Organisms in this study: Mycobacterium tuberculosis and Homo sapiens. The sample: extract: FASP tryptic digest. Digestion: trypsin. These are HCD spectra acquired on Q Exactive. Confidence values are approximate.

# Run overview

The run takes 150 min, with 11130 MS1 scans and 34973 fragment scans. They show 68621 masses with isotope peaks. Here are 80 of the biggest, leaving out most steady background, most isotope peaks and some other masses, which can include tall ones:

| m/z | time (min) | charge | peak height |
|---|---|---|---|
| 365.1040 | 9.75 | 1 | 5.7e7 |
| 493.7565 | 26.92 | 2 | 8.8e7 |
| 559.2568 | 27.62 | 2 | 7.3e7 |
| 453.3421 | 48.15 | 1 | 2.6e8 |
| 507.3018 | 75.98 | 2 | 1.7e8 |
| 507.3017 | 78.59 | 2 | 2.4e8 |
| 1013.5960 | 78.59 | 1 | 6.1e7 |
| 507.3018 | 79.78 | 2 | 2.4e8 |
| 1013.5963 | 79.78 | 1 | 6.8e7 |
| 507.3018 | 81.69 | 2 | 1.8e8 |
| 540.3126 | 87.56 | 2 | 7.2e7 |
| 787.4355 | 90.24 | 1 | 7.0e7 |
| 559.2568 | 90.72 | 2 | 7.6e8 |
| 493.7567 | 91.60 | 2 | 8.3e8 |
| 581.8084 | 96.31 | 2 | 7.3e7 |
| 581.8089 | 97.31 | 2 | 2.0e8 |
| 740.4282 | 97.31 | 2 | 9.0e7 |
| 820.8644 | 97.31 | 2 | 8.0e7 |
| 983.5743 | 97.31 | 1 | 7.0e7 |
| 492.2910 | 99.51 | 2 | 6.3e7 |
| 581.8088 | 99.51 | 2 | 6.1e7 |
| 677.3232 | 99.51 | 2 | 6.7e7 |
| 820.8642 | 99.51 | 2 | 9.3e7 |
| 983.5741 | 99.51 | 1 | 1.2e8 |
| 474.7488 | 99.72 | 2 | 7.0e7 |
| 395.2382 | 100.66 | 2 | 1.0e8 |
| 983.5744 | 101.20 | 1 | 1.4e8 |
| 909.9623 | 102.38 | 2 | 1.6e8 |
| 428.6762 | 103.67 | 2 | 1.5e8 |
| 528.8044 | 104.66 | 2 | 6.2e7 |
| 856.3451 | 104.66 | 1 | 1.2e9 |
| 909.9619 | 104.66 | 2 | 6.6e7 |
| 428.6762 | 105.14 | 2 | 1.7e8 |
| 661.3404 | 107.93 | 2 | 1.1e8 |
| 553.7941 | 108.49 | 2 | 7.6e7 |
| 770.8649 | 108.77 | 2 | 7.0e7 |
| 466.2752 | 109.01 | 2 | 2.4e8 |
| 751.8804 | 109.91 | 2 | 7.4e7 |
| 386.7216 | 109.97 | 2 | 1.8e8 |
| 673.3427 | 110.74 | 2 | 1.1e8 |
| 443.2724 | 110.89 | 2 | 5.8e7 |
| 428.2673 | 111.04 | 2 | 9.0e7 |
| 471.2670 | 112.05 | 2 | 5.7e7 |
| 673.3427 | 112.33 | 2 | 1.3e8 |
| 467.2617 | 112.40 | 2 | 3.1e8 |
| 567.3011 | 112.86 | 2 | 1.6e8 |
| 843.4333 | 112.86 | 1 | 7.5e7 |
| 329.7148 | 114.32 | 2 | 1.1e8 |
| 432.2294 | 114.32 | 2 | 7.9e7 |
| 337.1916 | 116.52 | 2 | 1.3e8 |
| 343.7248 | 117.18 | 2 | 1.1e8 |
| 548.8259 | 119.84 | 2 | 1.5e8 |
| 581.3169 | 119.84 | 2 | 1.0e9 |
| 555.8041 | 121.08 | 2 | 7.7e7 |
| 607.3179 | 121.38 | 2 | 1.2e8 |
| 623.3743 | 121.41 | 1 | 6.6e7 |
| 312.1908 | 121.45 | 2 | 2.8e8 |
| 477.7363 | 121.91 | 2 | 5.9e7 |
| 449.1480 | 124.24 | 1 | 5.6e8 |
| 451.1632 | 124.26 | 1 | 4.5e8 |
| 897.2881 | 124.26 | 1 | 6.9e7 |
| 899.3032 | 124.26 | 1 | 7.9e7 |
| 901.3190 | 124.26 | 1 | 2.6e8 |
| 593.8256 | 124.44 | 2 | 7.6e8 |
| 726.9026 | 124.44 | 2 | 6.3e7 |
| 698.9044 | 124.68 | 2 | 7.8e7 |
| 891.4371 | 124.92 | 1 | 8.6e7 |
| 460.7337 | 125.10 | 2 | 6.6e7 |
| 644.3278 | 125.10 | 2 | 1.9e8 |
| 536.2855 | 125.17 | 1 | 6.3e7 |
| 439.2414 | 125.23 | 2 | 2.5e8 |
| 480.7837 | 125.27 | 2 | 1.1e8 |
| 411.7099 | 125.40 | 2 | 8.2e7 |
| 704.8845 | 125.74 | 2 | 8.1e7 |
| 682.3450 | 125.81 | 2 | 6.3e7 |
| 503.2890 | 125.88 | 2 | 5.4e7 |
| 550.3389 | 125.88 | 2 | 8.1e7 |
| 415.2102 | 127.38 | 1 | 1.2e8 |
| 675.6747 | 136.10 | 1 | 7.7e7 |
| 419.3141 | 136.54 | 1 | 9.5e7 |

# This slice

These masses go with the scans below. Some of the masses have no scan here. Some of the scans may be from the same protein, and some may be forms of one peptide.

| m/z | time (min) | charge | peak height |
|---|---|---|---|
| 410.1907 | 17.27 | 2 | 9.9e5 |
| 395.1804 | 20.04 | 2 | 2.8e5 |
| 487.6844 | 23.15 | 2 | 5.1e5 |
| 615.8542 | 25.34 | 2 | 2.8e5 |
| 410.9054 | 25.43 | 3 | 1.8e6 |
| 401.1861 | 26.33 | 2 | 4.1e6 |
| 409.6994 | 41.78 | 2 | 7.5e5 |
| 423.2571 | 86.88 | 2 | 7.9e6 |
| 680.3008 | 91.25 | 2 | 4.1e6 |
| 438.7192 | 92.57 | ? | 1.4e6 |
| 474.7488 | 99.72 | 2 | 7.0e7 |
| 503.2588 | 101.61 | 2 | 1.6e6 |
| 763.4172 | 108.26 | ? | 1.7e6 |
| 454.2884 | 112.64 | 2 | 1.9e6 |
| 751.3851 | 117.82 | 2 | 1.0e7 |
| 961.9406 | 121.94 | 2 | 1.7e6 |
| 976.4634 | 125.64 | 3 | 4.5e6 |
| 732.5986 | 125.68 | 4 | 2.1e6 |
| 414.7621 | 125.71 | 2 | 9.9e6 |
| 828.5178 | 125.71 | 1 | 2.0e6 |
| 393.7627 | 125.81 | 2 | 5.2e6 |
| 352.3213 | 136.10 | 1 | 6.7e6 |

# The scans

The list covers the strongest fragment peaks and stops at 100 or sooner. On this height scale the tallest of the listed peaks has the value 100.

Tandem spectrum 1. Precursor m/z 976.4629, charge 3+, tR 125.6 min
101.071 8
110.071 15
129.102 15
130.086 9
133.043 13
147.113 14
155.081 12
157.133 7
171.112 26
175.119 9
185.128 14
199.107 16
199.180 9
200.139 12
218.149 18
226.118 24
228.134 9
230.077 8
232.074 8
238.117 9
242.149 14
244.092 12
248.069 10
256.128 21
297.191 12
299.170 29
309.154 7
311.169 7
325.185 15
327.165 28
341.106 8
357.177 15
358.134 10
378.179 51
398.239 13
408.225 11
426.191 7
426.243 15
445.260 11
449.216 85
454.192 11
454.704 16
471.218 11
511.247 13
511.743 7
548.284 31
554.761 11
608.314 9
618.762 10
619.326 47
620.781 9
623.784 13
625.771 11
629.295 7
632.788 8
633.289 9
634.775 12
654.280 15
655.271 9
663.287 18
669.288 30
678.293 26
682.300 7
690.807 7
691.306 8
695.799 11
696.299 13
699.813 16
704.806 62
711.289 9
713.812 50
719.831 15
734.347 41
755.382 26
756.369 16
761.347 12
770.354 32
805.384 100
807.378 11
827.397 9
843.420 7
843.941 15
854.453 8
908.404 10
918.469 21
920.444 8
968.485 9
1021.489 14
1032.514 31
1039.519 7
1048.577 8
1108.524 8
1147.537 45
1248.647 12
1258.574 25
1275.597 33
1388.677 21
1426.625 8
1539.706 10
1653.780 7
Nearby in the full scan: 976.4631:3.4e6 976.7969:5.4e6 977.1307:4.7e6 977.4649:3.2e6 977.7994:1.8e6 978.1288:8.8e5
Rank 1: TPGAVNAC(cam)HLSC(cam)SALLQDNIADAVAC(cam)AK [99%]
Source protein: Lysozyme C (LYZ, P61626)
Fragment matches: 147.11 y1, 218.15 y2, 378.18 y3, 449.22 y4, 548.28 y5, 619.33 y6, 734.35 y7, 805.38 y8, 918.47 y9, 1032.51 y10, 1147.54 y11, 1275.60 y12, 1388.68 y13, 199.11 b2, 256.13 b3, 327.17 b4, 908.40 b9, 454.70 b9++, 1021.49 b10, 511.25 b10++, 1108.52 b11, 554.76 b11++, 634.78 b12++, 678.29 b13++, 1426.63 b14, 713.81 b14++, 1539.71 b15, 770.35 b15++, 129.10 y1-H2O, 130.09 y1-NH3, 200.14 y2-H2O, 1258.57 y12-NH3, 629.30 y12-H2O++, 238.12 b3-H2O, 309.15 b4-H2O, 408.23 b5-H2O, 625.77 b12-H2O++, 669.29 b13-H2O++, 704.81 b14-H2O++, 761.35 b15-H2O++, 171.11 a2, 228.13 a3, 299.17 a4, 155.08 internal PG, 157.13 internal AL-CO, 185.13 internal AL, 226.12 internal PGA, 230.08 internal DN, 232.07 internal AC(cam), 242.15 internal LQ, 244.09 internal QD, 248.07 internal SC(cam), 325.19 internal PGAV, 357.18 internal LQD, 358.13 internal QDN, 471.22 internal LQDN, 101.07 immonium Q, 110.07 immonium H, 133.04 immonium C(cam)

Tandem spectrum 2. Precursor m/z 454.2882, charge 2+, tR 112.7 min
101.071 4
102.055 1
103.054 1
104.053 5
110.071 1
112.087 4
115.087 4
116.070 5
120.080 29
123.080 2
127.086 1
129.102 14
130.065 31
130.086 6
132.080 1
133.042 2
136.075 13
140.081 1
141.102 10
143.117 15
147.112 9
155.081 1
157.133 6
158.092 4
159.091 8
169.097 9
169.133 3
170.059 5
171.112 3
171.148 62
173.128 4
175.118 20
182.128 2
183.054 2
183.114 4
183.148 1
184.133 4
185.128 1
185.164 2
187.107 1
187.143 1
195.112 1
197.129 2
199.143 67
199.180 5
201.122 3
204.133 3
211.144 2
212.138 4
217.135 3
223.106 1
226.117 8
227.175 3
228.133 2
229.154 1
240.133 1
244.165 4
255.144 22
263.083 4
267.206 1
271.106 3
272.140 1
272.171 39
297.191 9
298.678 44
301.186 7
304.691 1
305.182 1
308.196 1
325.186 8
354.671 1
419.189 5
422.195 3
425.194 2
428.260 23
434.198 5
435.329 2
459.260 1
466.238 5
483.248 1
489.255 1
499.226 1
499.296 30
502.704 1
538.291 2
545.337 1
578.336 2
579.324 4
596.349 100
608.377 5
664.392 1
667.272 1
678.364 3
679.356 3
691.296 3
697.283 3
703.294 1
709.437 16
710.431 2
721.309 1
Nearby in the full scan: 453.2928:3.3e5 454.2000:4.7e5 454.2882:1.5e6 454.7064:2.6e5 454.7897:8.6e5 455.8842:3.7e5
Rank 1: VVIPAGVPR [99%]
Source protein: Malate dehydrogenase, mitochondrial (MDH2, P40926)
Fragment matches: 175.12 y1, 272.17 y2, 428.26 y4, 499.30 y5, 596.35 y6, 298.68 y6++, 709.44 y7, 199.14 b2, 158.09 y1-NH3, 255.14 y2-NH3, 579.32 y6-NH3, 171.15 a2, 141.10 internal PA-CO, 169.10 internal PA, 169.13 internal VP-CO, 183.15 internal IP-CO, 197.13 internal VP, 211.14 internal IP, 226.12 internal PAG, 228.13 internal AGV, 325.19 internal PAGV, 112.09 immonium R-NH3

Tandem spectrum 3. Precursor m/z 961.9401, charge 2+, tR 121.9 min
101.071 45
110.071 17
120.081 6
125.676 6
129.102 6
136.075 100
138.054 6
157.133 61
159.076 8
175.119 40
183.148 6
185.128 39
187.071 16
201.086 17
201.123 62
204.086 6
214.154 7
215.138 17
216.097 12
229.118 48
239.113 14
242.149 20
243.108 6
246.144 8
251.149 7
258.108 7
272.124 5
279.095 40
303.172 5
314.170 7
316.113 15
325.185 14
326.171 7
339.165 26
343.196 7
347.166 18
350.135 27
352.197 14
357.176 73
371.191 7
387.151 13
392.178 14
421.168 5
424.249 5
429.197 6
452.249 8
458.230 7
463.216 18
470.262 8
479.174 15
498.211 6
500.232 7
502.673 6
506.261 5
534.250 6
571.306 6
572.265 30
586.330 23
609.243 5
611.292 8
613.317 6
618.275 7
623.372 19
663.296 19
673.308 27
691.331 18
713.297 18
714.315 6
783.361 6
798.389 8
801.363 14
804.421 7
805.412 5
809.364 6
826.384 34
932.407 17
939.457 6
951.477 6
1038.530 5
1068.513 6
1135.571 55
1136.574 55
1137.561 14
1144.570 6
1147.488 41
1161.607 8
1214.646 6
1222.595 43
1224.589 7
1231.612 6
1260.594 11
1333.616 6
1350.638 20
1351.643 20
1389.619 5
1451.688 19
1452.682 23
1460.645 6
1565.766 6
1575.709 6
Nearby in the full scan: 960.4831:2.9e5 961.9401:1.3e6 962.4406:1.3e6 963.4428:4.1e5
Rank 1: ALYDAELSQMQTHISDT [99%]
Source protein: Keratin, type II cytoskeletal 6A (KRT6A, P02538) (or a close relative), a common contaminant
Fragment matches: 572.27 y5, 673.31 y6, 801.36 y7, 932.41 y8, 1147.49 y10, 1260.59 y11, 1389.62 y12, 1460.65 y13, 1575.71 y14, 185.13 b2, 463.22 b4, 534.25 b5, 663.30 b6, 1351.64 b12, 783.36 y7-H2O, 1333.62 b12-H2O, 157.13 a2, 506.26 a5, 314.17 internal AEL, 316.11 internal DAE, 350.14 internal YDA, 352.20 internal THI, 392.18 internal LYD, 429.20 internal DAEL, 479.17 internal YDAE, 498.21 internal MQTH, 101.07 immonium Q, 110.07 immonium H, 136.08 immonium Y

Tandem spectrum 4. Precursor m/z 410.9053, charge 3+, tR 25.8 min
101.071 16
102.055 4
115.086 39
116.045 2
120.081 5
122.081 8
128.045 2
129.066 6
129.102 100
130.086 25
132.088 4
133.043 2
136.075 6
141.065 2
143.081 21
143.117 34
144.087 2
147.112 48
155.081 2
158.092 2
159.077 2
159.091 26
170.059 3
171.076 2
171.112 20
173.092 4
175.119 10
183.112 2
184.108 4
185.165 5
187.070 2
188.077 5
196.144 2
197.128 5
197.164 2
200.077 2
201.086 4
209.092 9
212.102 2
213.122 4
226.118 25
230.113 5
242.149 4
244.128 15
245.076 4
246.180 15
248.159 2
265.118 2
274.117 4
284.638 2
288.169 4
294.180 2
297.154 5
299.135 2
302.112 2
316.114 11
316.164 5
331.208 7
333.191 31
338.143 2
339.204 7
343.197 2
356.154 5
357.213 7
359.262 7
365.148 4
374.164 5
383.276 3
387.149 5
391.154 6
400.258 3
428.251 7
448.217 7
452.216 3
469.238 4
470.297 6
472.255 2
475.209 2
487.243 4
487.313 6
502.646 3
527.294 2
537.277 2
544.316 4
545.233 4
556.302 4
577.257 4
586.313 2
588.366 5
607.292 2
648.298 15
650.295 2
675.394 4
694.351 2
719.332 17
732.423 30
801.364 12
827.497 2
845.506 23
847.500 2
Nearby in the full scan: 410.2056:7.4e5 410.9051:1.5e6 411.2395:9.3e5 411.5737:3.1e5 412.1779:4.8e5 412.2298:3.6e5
Rank 1: AADKLGSTQIVK [99%]
Source protein: BPI fold-containing family B member 1 (BPIFB1, Q8TDL5)
Fragment matches: 147.11 y1, 246.18 y2, 359.26 y3, 588.37 y5, 675.39 y6, 732.42 y7, 845.51 y8, 487.31 y9++, 143.08 b2, 556.30 b6, 129.10 y1-H2O, 130.09 y1-NH3, 470.30 y4-NH3, 827.50 y8-H2O, 115.09 a2, 230.11 a3, 343.20 internal TQI, 357.21 internal DKL, 374.16 internal GSTQ, 428.25 internal ADKL, 101.07 immonium Q
Likely co-fragmented peptide: VAAEDWK [z=2] - 171.11 b2, 242.15 b3, 333.19 y2, 448.22 y3, 577.26 y4, 648.30 y5, 719.33 y6

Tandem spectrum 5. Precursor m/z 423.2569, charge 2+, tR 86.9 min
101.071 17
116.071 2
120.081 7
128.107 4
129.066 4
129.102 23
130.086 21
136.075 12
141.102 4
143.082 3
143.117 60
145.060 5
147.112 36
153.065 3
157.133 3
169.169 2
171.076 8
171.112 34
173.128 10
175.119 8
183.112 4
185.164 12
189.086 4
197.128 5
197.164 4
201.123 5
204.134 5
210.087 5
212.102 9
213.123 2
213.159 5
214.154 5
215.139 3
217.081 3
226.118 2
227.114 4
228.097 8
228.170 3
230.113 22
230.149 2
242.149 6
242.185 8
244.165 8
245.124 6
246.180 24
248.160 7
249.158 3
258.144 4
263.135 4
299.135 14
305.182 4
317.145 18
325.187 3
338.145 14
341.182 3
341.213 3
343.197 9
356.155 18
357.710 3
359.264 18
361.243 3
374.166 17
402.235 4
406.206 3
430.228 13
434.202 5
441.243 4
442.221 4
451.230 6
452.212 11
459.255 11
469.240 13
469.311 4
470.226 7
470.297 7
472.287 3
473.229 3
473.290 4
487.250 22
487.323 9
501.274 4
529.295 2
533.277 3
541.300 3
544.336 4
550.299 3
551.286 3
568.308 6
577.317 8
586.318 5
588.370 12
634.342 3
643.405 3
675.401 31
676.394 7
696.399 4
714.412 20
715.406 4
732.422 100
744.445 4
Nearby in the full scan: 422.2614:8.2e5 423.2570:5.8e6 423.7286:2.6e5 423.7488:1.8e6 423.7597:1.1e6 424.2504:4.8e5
Against scan 4, the neutral mass is about 385.19 Da lighter. Recurring here: scan 4's y1, y2, y3, y5, y6 and y7. Shifted by that mass: scan 4's b6 to 171.11 (b2 here).
Rank 1: LGSTQIVK [99%]
Source protein: BPI fold-containing family B member 1 (BPIFB1, Q8TDL5)
Fragment matches: 147.11 y1, 246.18 y2, 359.26 y3, 487.32 y4, 244.17 y4++, 588.37 y5, 675.40 y6, 732.42 y7, 171.11 b2, 258.14 b3, 487.25 b5, 129.10 y1-H2O, 130.09 y1-NH3, 228.17 y2-H2O, 469.31 y4-H2O, 470.30 y4-NH3, 714.41 y7-H2O, 357.71 y7-H2O++, 341.18 b4-H2O, 469.24 b5-H2O, 470.23 b5-NH3, 143.12 a2, 230.15 a3, 459.26 a5, 145.06 internal GS, 171.08 internal ST-H2O, 185.16 internal IV-CO, 189.09 internal ST, 212.10 internal TQ-H2O, 213.16 internal IV, 214.15 internal QI-CO, 230.11 internal TQ, 242.15 internal QI, 299.14 internal STQ-H2O, 317.15 internal STQ, 325.19 internal TQI-H2O, 343.20 internal TQI, 374.17 internal GSTQ, 430.23 internal STQI, 101.07 immonium Q

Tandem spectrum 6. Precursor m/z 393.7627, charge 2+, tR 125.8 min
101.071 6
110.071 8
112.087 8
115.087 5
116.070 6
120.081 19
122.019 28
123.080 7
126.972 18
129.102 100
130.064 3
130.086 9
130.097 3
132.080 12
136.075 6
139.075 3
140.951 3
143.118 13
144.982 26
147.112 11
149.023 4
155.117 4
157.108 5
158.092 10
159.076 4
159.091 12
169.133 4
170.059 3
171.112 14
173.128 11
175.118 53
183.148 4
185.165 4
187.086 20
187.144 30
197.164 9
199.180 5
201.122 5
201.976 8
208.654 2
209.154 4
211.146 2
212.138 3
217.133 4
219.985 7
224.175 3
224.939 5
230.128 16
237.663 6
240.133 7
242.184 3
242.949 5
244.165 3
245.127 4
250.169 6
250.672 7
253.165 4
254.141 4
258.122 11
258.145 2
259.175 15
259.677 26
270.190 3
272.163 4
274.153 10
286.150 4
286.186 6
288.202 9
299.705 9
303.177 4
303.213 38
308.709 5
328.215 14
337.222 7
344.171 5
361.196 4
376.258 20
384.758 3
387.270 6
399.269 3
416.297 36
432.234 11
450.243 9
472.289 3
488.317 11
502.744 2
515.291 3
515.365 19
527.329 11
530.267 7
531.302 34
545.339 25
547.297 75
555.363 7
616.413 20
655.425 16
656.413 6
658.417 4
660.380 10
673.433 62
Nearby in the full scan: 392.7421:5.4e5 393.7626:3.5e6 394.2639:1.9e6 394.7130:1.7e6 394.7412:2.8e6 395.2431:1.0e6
Rank 1: unknown

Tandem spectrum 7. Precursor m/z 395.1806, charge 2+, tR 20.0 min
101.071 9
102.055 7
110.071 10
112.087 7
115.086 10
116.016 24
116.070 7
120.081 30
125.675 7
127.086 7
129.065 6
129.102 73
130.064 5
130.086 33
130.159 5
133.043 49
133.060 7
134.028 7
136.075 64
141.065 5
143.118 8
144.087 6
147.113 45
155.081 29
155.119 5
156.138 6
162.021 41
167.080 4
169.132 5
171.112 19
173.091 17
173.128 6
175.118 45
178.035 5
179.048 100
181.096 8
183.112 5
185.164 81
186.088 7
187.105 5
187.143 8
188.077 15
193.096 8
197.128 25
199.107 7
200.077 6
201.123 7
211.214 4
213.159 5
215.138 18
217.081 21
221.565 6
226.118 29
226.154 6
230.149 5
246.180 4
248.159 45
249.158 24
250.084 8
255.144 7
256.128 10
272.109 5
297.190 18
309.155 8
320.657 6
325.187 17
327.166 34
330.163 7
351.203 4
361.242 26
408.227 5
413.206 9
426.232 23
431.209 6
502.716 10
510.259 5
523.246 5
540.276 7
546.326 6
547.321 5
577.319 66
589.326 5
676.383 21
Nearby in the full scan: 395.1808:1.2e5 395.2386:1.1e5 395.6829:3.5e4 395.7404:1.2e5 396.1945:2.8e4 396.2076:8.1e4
Against scan 1, the neutral mass is about 2138.02 Da lighter. Shared peaks include that scan's b2, b3 and b4.
Rank 1: TPGAVNAC(cam) [99%]
Source protein: Lysozyme C (LYZ, P61626)
Fragment matches: 179.05 y1, 250.08 y2, 199.11 b2, 256.13 b3, 327.17 b4, 426.23 b5, 540.28 b6, 181.10 b2-H2O, 309.16 b4-H2O, 408.23 b5-H2O, 523.25 b6-NH3, 171.11 a2, 133.04 immonium C(cam)

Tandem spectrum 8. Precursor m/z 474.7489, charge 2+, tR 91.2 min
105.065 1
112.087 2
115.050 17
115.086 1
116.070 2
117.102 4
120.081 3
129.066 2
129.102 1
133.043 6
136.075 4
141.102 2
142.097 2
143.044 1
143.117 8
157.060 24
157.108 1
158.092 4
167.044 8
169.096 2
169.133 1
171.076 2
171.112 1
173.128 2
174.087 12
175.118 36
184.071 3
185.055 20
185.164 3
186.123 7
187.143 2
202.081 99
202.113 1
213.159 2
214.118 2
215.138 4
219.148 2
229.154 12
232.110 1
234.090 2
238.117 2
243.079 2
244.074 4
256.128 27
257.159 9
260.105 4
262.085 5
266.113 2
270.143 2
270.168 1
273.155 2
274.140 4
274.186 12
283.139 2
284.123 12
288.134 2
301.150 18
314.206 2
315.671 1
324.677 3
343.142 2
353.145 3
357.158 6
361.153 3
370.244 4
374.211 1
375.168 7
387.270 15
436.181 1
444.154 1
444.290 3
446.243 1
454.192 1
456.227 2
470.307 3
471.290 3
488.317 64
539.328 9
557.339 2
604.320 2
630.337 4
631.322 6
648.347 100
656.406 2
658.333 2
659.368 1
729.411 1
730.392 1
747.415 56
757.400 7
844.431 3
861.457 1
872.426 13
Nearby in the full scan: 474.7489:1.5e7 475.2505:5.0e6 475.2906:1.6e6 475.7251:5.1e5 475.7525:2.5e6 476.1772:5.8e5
Rank 1: SNVC(cam)TLVR [99%]
Source protein: Neutrophil elastase (ELANE, P08246)
Fragment matches: 175.12 y1, 274.19 y2, 387.27 y3, 488.32 y4, 648.35 y5, 324.68 y5++, 747.42 y6, 374.21 y6++, 861.46 y7, 202.08 b2, 301.15 b3, 157.11 y1-H2O, 158.09 y1-NH3, 257.16 y2-NH3, 370.24 y3-NH3, 470.31 y4-H2O, 471.29 y4-NH3, 630.34 y5-H2O, 631.32 y5-NH3, 315.67 y5-H2O++, 729.41 y6-H2O, 730.39 y6-NH3, 844.43 y7-NH3, 184.07 b2-H2O, 185.06 b2-NH3, 283.14 b3-H2O, 284.12 b3-NH3, 444.15 b4-NH3, 174.09 a2, 273.16 a3, 185.16 internal LV-CO, 186.12 internal NV-CO, 187.14 internal TL-CO, 213.16 internal LV, 214.12 internal NV, 215.14 internal TL, 232.11 internal VC(cam)-CO, 234.09 internal C(cam)T-CO, 244.07 internal C(cam)T-H2O, 260.11 internal VC(cam), 262.09 internal C(cam)T, 314.21 internal TLV, 343.14 internal VC(cam)T-H2O, 357.16 internal C(cam)TL-H2O, 361.15 internal VC(cam)T, 375.17 internal C(cam)TL, 112.09 immonium R-NH3, 133.04 immonium C(cam)

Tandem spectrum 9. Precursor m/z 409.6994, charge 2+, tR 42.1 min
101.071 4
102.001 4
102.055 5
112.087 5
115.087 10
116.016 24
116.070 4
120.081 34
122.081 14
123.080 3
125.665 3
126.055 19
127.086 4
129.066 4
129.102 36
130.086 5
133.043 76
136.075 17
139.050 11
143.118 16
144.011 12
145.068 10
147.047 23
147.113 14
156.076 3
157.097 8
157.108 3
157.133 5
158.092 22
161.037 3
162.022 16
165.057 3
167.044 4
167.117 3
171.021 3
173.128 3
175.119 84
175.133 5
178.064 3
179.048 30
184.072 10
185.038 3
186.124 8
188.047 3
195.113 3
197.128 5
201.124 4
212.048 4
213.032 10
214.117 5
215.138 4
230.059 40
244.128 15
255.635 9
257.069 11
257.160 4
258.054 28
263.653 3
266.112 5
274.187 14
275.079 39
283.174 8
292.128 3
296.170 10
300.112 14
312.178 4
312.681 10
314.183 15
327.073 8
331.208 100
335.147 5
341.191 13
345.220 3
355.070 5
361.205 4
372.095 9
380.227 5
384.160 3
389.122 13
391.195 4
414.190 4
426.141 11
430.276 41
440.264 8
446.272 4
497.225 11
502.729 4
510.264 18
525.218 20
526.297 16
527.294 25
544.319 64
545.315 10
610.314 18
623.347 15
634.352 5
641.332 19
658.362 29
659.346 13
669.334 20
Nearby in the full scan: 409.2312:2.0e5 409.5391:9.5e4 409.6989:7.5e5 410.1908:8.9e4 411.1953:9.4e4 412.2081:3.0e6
Rank 1: C(cam)NNVGVR [99%]
Source protein: Alpha-amylase 1A (AMY1A, P0DUB6) (or a close relative)
Fragment matches: 175.12 y1, 274.19 y2, 331.21 y3, 430.28 y4, 544.32 y5, 658.36 y6, 275.08 b2, 389.12 b3, 157.11 y1-H2O, 158.09 y1-NH3, 257.16 y2-NH3, 314.18 y3-NH3, 527.29 y5-NH3, 641.33 y6-NH3, 257.07 b2-H2O, 258.05 b2-NH3, 372.10 b3-NH3, 133.04 a1, 129.10 internal VG-CO, 157.10 internal VG, 186.12 internal NV-CO, 214.12 internal NV, 112.09 immonium R-NH3

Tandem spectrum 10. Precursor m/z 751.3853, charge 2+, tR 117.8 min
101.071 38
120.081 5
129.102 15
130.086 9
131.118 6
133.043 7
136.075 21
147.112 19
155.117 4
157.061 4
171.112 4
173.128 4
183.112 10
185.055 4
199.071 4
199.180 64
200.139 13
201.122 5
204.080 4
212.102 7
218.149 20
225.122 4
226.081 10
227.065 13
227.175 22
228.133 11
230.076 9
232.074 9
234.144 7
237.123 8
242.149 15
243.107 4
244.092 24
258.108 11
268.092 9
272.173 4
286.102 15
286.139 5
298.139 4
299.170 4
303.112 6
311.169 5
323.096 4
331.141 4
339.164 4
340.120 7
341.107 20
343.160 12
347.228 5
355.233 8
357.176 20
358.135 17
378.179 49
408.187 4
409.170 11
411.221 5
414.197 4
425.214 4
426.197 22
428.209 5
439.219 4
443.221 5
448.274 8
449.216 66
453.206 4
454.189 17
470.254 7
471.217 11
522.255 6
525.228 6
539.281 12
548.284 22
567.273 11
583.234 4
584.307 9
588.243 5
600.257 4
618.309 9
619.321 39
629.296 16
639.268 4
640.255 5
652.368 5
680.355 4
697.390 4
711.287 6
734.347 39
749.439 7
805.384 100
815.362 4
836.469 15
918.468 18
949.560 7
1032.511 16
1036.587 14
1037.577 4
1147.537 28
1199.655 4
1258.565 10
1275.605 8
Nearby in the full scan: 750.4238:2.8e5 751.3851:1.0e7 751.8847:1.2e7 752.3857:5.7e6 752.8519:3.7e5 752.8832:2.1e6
Compared with scan 1, this peptide measures about 1425.61 Da lighter. Shared peaks include scan 1's y5, y6, y7, y8, y9, y10, y11 and y12.
Rank 1: LLQDNIADAVAC(cam)AK [99%]
Source protein: Lysozyme C (LYZ, P61626)
Fragment matches: 147.11 y1, 218.15 y2, 378.18 y3, 449.22 y4, 548.28 y5, 619.32 y6, 734.35 y7, 805.38 y8, 918.47 y9, 1032.51 y10, 1147.54 y11, 1275.61 y12, 227.18 b2, 355.23 b3, 584.31 b5, 697.39 b6, 129.10 y1-H2O, 130.09 y1-NH3, 200.14 y2-H2O, 201.12 y2-NH3, 1258.57 y12-NH3, 629.30 y12-H2O++, 567.27 b5-NH3, 680.36 b6-NH3, 199.18 a2, 171.11 internal AV, 204.08 internal AC(cam)-CO, 228.13 internal NI, 230.08 internal DN, 232.07 internal AC(cam), 242.15 internal LQ, 244.09 internal QD, 258.11 internal ADA, 286.14 internal DAV, 299.17 internal NIA, 303.11 internal AC(cam)A, 331.14 internal VAC(cam), 343.16 internal DNI, 357.18 internal LQD, 358.14 internal QDN, 414.20 internal DNIA, 471.22 internal LQDN, 101.07 immonium Q, 133.04 immonium C(cam)

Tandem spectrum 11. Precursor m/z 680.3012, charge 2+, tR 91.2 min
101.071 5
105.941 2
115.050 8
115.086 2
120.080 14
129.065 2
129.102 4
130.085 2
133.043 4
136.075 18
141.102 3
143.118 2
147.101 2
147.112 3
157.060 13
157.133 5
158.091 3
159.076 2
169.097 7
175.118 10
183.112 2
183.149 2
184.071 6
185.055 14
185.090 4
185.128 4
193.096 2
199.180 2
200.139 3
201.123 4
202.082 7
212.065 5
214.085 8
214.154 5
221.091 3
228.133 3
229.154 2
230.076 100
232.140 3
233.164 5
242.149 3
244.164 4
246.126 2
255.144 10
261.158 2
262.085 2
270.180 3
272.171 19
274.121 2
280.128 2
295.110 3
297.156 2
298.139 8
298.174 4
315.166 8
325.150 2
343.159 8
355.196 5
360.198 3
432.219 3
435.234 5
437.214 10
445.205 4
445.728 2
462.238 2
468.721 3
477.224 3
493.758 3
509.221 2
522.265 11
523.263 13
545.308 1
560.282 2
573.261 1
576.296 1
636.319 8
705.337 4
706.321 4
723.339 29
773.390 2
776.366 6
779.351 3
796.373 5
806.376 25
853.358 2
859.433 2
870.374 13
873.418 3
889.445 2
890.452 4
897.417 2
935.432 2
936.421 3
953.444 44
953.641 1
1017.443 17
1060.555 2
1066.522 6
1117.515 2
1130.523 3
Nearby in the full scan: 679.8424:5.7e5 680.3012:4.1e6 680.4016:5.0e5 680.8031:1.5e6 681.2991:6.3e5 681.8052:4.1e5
Rank 1: NN(deam)IFM(ox)SNSYPR [70%]; else N(deam)NIFM(ox)SNSYPR [25%]
These differ only in where the modification sits.
Source protein: Myeloperoxidase (MPO, P05164)
Fragment matches (top candidate): 175.12 y1, 272.17 y2, 435.23 y3, 522.27 y4, 723.34 y6, 870.37 y7, 1017.44 y8, 509.22 y8++, 1130.52 y9, 230.08 b2, 343.16 b3, 158.09 y1-NH3, 255.14 y2-NH3, 806.38 y7-CH4SO, 953.44 y8-CH4SO, 477.22 y8-CH4SO++, 1066.52 y9-CH4SO, 212.07 b2-H2O, 325.15 b3-H2O, 573.26 b5-CH4SO, 202.08 a2, 315.17 a3, 233.16 internal IF-CO, 261.16 internal IF, 295.11 internal FM(ox), 120.08 immonium F, 136.08 immonium Y

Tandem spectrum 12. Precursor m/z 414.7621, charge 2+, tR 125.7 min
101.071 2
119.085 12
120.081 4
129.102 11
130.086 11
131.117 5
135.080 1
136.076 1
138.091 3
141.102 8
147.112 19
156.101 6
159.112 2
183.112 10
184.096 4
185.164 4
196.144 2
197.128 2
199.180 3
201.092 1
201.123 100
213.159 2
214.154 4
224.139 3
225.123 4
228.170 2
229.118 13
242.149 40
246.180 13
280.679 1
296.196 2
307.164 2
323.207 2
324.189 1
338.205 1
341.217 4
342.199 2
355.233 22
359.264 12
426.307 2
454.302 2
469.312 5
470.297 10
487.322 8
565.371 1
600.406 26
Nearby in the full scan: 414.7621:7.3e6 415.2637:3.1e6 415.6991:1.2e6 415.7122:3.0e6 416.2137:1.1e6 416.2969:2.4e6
Rank 1: DLLQLVK [99%]
Source protein: BPI fold-containing family B member 1 (BPIFB1, Q8TDL5) (or a close relative)
Fragment matches: 147.11 y1, 246.18 y2, 359.26 y3, 487.32 y4, 600.41 y5, 229.12 b2, 342.20 b3, 129.10 y1-H2O, 130.09 y1-NH3, 228.17 y2-H2O, 469.31 y4-H2O, 470.30 y4-NH3, 324.19 b3-H2O, 201.12 a2, 185.16 internal LV-CO, 213.16 internal LV, 214.15 internal LQ-CO, 242.15 internal LQ, 341.22 internal QLV, 355.23 internal LLQ, 454.30 internal LQLV, 101.07 immonium Q

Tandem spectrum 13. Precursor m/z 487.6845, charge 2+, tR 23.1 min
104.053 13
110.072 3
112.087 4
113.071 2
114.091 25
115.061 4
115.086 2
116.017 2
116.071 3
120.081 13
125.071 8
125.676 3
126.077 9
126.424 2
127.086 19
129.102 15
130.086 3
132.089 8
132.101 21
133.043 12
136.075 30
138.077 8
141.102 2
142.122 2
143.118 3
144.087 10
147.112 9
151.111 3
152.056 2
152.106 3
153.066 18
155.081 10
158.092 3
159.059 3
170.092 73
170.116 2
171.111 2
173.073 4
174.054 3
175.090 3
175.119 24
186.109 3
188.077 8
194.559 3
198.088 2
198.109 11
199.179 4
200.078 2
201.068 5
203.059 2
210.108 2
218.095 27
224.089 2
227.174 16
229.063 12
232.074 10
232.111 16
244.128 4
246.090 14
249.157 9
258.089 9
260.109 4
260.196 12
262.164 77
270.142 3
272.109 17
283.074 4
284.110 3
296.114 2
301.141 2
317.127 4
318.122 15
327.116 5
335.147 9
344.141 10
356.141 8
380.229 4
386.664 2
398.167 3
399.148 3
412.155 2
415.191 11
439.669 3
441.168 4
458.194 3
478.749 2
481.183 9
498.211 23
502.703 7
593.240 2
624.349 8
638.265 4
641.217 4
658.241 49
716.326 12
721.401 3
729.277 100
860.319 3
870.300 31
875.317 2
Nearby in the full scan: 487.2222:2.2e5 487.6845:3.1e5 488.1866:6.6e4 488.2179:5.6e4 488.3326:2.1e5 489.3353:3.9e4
Rank 1: NMAC(cam)YC(cam)R [99%]
Source protein: Neutrophil defensin 1 (DEFA1, P59665)
Fragment matches: 175.12 y1, 335.15 y2, 498.21 y3, 658.24 y4, 729.28 y5, 860.32 y6, 246.09 b2, 317.13 b3, 158.09 y1-NH3, 318.12 y2-NH3, 481.18 y3-NH3, 641.22 y4-NH3, 229.06 b2-NH3, 218.10 a2, 104.05 immonium M, 112.09 immonium R-NH3, 133.04 immonium C(cam), 136.08 immonium Y

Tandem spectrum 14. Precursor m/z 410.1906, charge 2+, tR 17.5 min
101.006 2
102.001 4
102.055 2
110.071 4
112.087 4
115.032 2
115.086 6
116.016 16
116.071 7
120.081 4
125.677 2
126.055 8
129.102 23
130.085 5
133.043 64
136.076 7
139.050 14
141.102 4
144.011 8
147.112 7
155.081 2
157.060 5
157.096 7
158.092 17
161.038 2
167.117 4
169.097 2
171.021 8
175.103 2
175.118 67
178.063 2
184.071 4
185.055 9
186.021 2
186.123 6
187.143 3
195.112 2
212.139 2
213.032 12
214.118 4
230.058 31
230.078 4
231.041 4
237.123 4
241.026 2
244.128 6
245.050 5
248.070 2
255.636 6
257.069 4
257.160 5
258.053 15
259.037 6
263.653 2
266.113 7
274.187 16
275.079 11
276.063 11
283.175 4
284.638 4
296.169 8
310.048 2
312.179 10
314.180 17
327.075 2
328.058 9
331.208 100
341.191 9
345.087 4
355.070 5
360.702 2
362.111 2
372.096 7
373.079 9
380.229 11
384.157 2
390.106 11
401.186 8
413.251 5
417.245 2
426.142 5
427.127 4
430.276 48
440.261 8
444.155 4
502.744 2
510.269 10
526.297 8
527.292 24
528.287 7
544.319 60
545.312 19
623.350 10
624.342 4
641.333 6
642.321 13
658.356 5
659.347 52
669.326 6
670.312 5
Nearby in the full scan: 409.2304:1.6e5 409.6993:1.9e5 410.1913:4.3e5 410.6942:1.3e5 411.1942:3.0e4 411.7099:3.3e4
Compared with scan 9, this peptide measures about 0.98 Da heavier. Shared peaks include scan 9's y1, y2, y3, y4 and y5. Shifted by that mass: that scan's b2 to 276.06, b3 to 390.11, y6 to 659.35.
Rank 1: C(cam)N(deam)NVGVR [80%]; else C(cam)NN(deam)VGVR [15%]
These differ only in where the modification sits.
Source protein: Alpha-amylase 1A (AMY1A, P0DUB6) (or a close relative)
Fragment matches (top candidate): 175.12 y1, 274.19 y2, 331.21 y3, 430.28 y4, 544.32 y5, 659.35 y6, 276.06 b2, 390.11 b3, 158.09 y1-NH3, 257.16 y2-NH3, 314.18 y3-NH3, 413.25 y4-NH3, 527.29 y5-NH3, 642.32 y6-NH3, 258.05 b2-H2O, 259.04 b2-NH3, 372.10 b3-H2O, 373.08 b3-NH3, 133.04 a1, 248.07 a2, 362.11 a3, 401.19 prec-H2O++, 129.10 internal VG-CO, 157.10 internal VG, 186.12 internal NV-CO, 214.12 internal NV, 230.08 internal N(deam)N, 112.09 immonium R-NH3

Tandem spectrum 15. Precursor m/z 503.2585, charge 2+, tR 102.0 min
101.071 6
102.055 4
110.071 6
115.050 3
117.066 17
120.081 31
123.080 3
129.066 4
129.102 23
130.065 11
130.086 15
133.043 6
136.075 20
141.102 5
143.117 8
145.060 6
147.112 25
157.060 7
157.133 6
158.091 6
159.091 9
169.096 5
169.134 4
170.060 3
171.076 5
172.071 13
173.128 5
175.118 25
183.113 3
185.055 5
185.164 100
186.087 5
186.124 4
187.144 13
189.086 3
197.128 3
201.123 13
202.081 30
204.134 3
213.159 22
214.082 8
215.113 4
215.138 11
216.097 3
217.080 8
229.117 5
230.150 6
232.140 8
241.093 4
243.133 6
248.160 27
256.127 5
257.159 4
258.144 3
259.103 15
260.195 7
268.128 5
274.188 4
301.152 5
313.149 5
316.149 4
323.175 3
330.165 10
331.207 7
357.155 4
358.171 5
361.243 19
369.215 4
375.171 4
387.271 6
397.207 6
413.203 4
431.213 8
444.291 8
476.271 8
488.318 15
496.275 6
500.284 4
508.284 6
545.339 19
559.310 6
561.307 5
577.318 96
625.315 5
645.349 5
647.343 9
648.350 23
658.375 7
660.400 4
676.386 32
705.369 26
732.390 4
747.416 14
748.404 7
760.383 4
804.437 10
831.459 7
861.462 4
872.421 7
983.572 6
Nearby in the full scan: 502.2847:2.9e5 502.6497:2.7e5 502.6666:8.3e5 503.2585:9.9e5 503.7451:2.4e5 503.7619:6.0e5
Rank 1: (cam)-SNVC(cam)TLVR [40%]; else something unlisted [60%]
Source protein: Neutrophil elastase (ELANE, P08246), if the peptide is right
Fragment matches: 175.12 y1, 274.19 y2, 387.27 y3, 488.32 y4, 648.35 y5, 747.42 y6, 861.46 y7, 145.06 b1, 259.10 b2, 358.17 b3, 158.09 y1-NH3, 257.16 y2-NH3, 241.09 b2-H2O, 117.07 a1, 133.04 immonium C(cam)

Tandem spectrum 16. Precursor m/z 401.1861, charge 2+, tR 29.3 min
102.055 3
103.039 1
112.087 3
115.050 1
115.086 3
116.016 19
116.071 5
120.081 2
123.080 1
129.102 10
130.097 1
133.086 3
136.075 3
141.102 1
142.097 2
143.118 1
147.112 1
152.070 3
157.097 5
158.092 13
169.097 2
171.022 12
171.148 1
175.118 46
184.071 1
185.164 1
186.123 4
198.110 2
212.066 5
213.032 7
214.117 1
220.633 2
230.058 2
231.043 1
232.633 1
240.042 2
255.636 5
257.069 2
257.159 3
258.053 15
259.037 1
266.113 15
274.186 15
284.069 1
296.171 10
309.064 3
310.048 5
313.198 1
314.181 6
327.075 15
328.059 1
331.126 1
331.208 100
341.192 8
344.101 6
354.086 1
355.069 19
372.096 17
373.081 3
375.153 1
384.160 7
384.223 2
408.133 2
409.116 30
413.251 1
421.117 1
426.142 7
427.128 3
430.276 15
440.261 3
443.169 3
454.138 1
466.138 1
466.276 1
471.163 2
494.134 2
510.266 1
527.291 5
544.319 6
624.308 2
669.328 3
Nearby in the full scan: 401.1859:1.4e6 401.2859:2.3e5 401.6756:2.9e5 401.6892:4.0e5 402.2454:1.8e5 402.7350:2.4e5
Compared with scan 9, the neutral mass is about 17.03 Da lighter. The peaks in common include that scan's y1, y2, y3, y4 and y5. Shifted by that mass: that scan's b2 to 258.05, b3 to 372.10.
Rank 1: C(pyrocam)NNVGVR [75%]; else something unlisted [25%]
Source protein: Alpha-amylase 1A (AMY1A, P0DUB6) (or a close relative), if the peptide is right
Fragment matches: 175.12 y1, 274.19 y2, 331.21 y3, 430.28 y4, 544.32 y5, 258.05 b2, 372.10 b3, 471.16 b4, 158.09 y1-NH3, 257.16 y2-NH3, 313.20 y3-H2O, 314.18 y3-NH3, 413.25 y4-NH3, 527.29 y5-NH3, 240.04 b2-H2O, 354.09 b3-H2O, 355.07 b3-NH3, 454.14 b4-NH3, 116.02 a1, 230.06 a2, 344.10 a3, 443.17 a4, 129.10 internal VG-CO, 157.10 internal VG, 186.12 internal NV-CO, 214.12 internal NV, 112.09 immonium R-NH3

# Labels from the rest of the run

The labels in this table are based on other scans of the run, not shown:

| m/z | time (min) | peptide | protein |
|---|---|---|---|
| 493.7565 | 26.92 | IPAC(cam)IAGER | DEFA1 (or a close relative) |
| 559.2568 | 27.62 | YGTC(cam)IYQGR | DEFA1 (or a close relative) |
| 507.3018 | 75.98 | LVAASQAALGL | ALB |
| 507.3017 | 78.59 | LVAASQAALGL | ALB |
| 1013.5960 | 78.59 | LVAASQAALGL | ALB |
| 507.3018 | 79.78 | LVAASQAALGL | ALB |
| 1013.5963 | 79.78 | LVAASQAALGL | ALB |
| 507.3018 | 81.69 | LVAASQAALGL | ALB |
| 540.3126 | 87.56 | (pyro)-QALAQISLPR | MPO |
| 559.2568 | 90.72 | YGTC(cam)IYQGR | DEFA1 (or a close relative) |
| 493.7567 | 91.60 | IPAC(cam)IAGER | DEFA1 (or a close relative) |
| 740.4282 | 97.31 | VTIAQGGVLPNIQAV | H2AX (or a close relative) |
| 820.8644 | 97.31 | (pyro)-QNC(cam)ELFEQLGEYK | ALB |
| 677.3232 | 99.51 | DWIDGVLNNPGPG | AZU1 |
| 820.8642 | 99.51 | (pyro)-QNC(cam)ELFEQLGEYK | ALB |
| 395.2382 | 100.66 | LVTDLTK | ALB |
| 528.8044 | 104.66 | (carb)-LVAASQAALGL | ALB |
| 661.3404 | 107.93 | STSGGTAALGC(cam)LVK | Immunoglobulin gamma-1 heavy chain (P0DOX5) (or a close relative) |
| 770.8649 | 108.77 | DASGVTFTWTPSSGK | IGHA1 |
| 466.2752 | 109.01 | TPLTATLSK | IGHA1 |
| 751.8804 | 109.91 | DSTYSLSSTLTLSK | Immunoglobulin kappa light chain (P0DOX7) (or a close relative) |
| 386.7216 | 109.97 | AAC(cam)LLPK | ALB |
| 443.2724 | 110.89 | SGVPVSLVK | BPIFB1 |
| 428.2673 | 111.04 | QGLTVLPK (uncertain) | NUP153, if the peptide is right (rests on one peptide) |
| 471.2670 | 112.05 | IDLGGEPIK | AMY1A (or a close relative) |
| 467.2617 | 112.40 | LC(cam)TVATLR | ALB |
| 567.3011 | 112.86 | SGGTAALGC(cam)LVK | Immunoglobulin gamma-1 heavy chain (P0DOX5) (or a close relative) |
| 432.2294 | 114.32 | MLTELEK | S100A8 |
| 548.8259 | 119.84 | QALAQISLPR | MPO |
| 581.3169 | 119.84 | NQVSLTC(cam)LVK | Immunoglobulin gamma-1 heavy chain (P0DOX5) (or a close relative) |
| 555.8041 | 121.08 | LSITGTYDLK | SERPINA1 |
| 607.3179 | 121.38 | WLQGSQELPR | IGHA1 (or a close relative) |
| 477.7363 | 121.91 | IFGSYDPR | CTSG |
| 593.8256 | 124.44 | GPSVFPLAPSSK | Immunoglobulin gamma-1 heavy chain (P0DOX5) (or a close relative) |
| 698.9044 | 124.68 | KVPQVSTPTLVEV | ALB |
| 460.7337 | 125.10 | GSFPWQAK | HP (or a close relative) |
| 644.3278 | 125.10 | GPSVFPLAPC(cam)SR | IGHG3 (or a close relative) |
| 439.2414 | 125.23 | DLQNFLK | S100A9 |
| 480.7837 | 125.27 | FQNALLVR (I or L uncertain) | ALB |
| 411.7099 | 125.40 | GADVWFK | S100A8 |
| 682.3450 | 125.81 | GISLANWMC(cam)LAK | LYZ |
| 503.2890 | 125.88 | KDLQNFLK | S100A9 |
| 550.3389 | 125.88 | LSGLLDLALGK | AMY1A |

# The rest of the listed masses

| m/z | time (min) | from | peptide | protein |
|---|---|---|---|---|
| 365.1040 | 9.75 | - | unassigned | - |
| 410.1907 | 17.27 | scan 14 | C(cam)N(deam)NVGVR (site uncertain) | AMY1A (or a close relative) |
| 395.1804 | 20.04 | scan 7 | TPGAVNAC(cam) | LYZ |
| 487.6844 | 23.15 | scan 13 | NMAC(cam)YC(cam)R | DEFA1 |
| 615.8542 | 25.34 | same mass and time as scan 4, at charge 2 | AADKLGSTQIVK | BPIFB1 |
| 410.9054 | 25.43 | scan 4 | AADKLGSTQIVK | BPIFB1 |
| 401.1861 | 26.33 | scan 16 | C(pyrocam)NNVGVR (uncertain) | AMY1A (or a close relative), if the peptide is right |
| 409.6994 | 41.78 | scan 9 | C(cam)NNVGVR | AMY1A (or a close relative) |
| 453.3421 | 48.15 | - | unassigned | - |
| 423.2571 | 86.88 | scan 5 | LGSTQIVK | BPIFB1 |
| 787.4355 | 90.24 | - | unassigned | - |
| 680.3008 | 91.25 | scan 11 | NN(deam)IFM(ox)SNSYPR (site uncertain) | MPO |
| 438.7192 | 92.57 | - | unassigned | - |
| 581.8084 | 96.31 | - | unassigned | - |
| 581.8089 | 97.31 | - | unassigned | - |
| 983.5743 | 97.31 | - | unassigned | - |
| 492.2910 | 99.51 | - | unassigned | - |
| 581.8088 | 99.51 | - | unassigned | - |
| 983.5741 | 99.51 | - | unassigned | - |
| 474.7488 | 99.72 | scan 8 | SNVC(cam)TLVR | ELANE |
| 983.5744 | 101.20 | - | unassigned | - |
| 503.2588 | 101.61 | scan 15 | (cam)-SNVC(cam)TLVR (only a guess) | ELANE, if the peptide is right |
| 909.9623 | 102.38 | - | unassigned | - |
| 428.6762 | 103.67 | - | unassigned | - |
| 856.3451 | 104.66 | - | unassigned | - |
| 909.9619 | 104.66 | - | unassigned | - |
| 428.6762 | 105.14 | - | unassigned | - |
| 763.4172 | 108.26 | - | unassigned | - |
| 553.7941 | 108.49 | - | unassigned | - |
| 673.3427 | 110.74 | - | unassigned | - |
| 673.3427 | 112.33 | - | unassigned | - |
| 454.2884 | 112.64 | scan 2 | VVIPAGVPR | MDH2 |
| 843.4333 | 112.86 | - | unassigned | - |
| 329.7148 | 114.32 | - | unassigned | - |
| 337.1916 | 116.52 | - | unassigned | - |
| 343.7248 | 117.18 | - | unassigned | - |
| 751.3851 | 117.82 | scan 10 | LLQDNIADAVAC(cam)AK | LYZ |
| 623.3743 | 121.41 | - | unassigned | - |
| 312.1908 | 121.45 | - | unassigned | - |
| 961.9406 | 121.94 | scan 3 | ALYDAELSQMQTHISDT | KRT6A (or a close relative), a contaminant |
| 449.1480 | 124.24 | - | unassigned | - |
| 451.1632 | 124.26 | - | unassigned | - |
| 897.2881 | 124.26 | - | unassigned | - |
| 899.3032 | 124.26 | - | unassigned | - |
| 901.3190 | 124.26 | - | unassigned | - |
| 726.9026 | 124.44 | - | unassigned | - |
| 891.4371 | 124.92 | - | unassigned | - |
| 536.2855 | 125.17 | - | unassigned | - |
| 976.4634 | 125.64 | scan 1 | TPGAVNAC(cam)HLSC(cam)SALLQDNIADAVAC(cam)AK | LYZ |
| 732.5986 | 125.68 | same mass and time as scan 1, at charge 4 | TPGAVNAC(cam)HLSC(cam)SALLQDNIADAVAC(cam)AK | LYZ |
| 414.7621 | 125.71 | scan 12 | DLLQLVK | BPIFB1 (or a close relative) |
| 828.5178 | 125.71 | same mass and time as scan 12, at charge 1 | DLLQLVK | BPIFB1 (or a close relative) |
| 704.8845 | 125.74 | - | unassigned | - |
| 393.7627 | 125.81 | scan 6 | unassigned | - |
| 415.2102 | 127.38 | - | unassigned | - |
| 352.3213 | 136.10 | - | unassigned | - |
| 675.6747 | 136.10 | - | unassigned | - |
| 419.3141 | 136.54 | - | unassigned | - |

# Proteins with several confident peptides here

- Scans 1, 7 and 10: 3 peptides of Lysozyme C (LYZ, P61626). These scans cover residues 88-115 of its 148 residues.
- Scans 4, 5 and 12: 3 peptides of BPI fold-containing family B member 1 (BPIFB1, Q8TDL5). These scans cover residues 214-220 and 328-339 of its 484 residues. 1 of the peptides could also come from a close relative.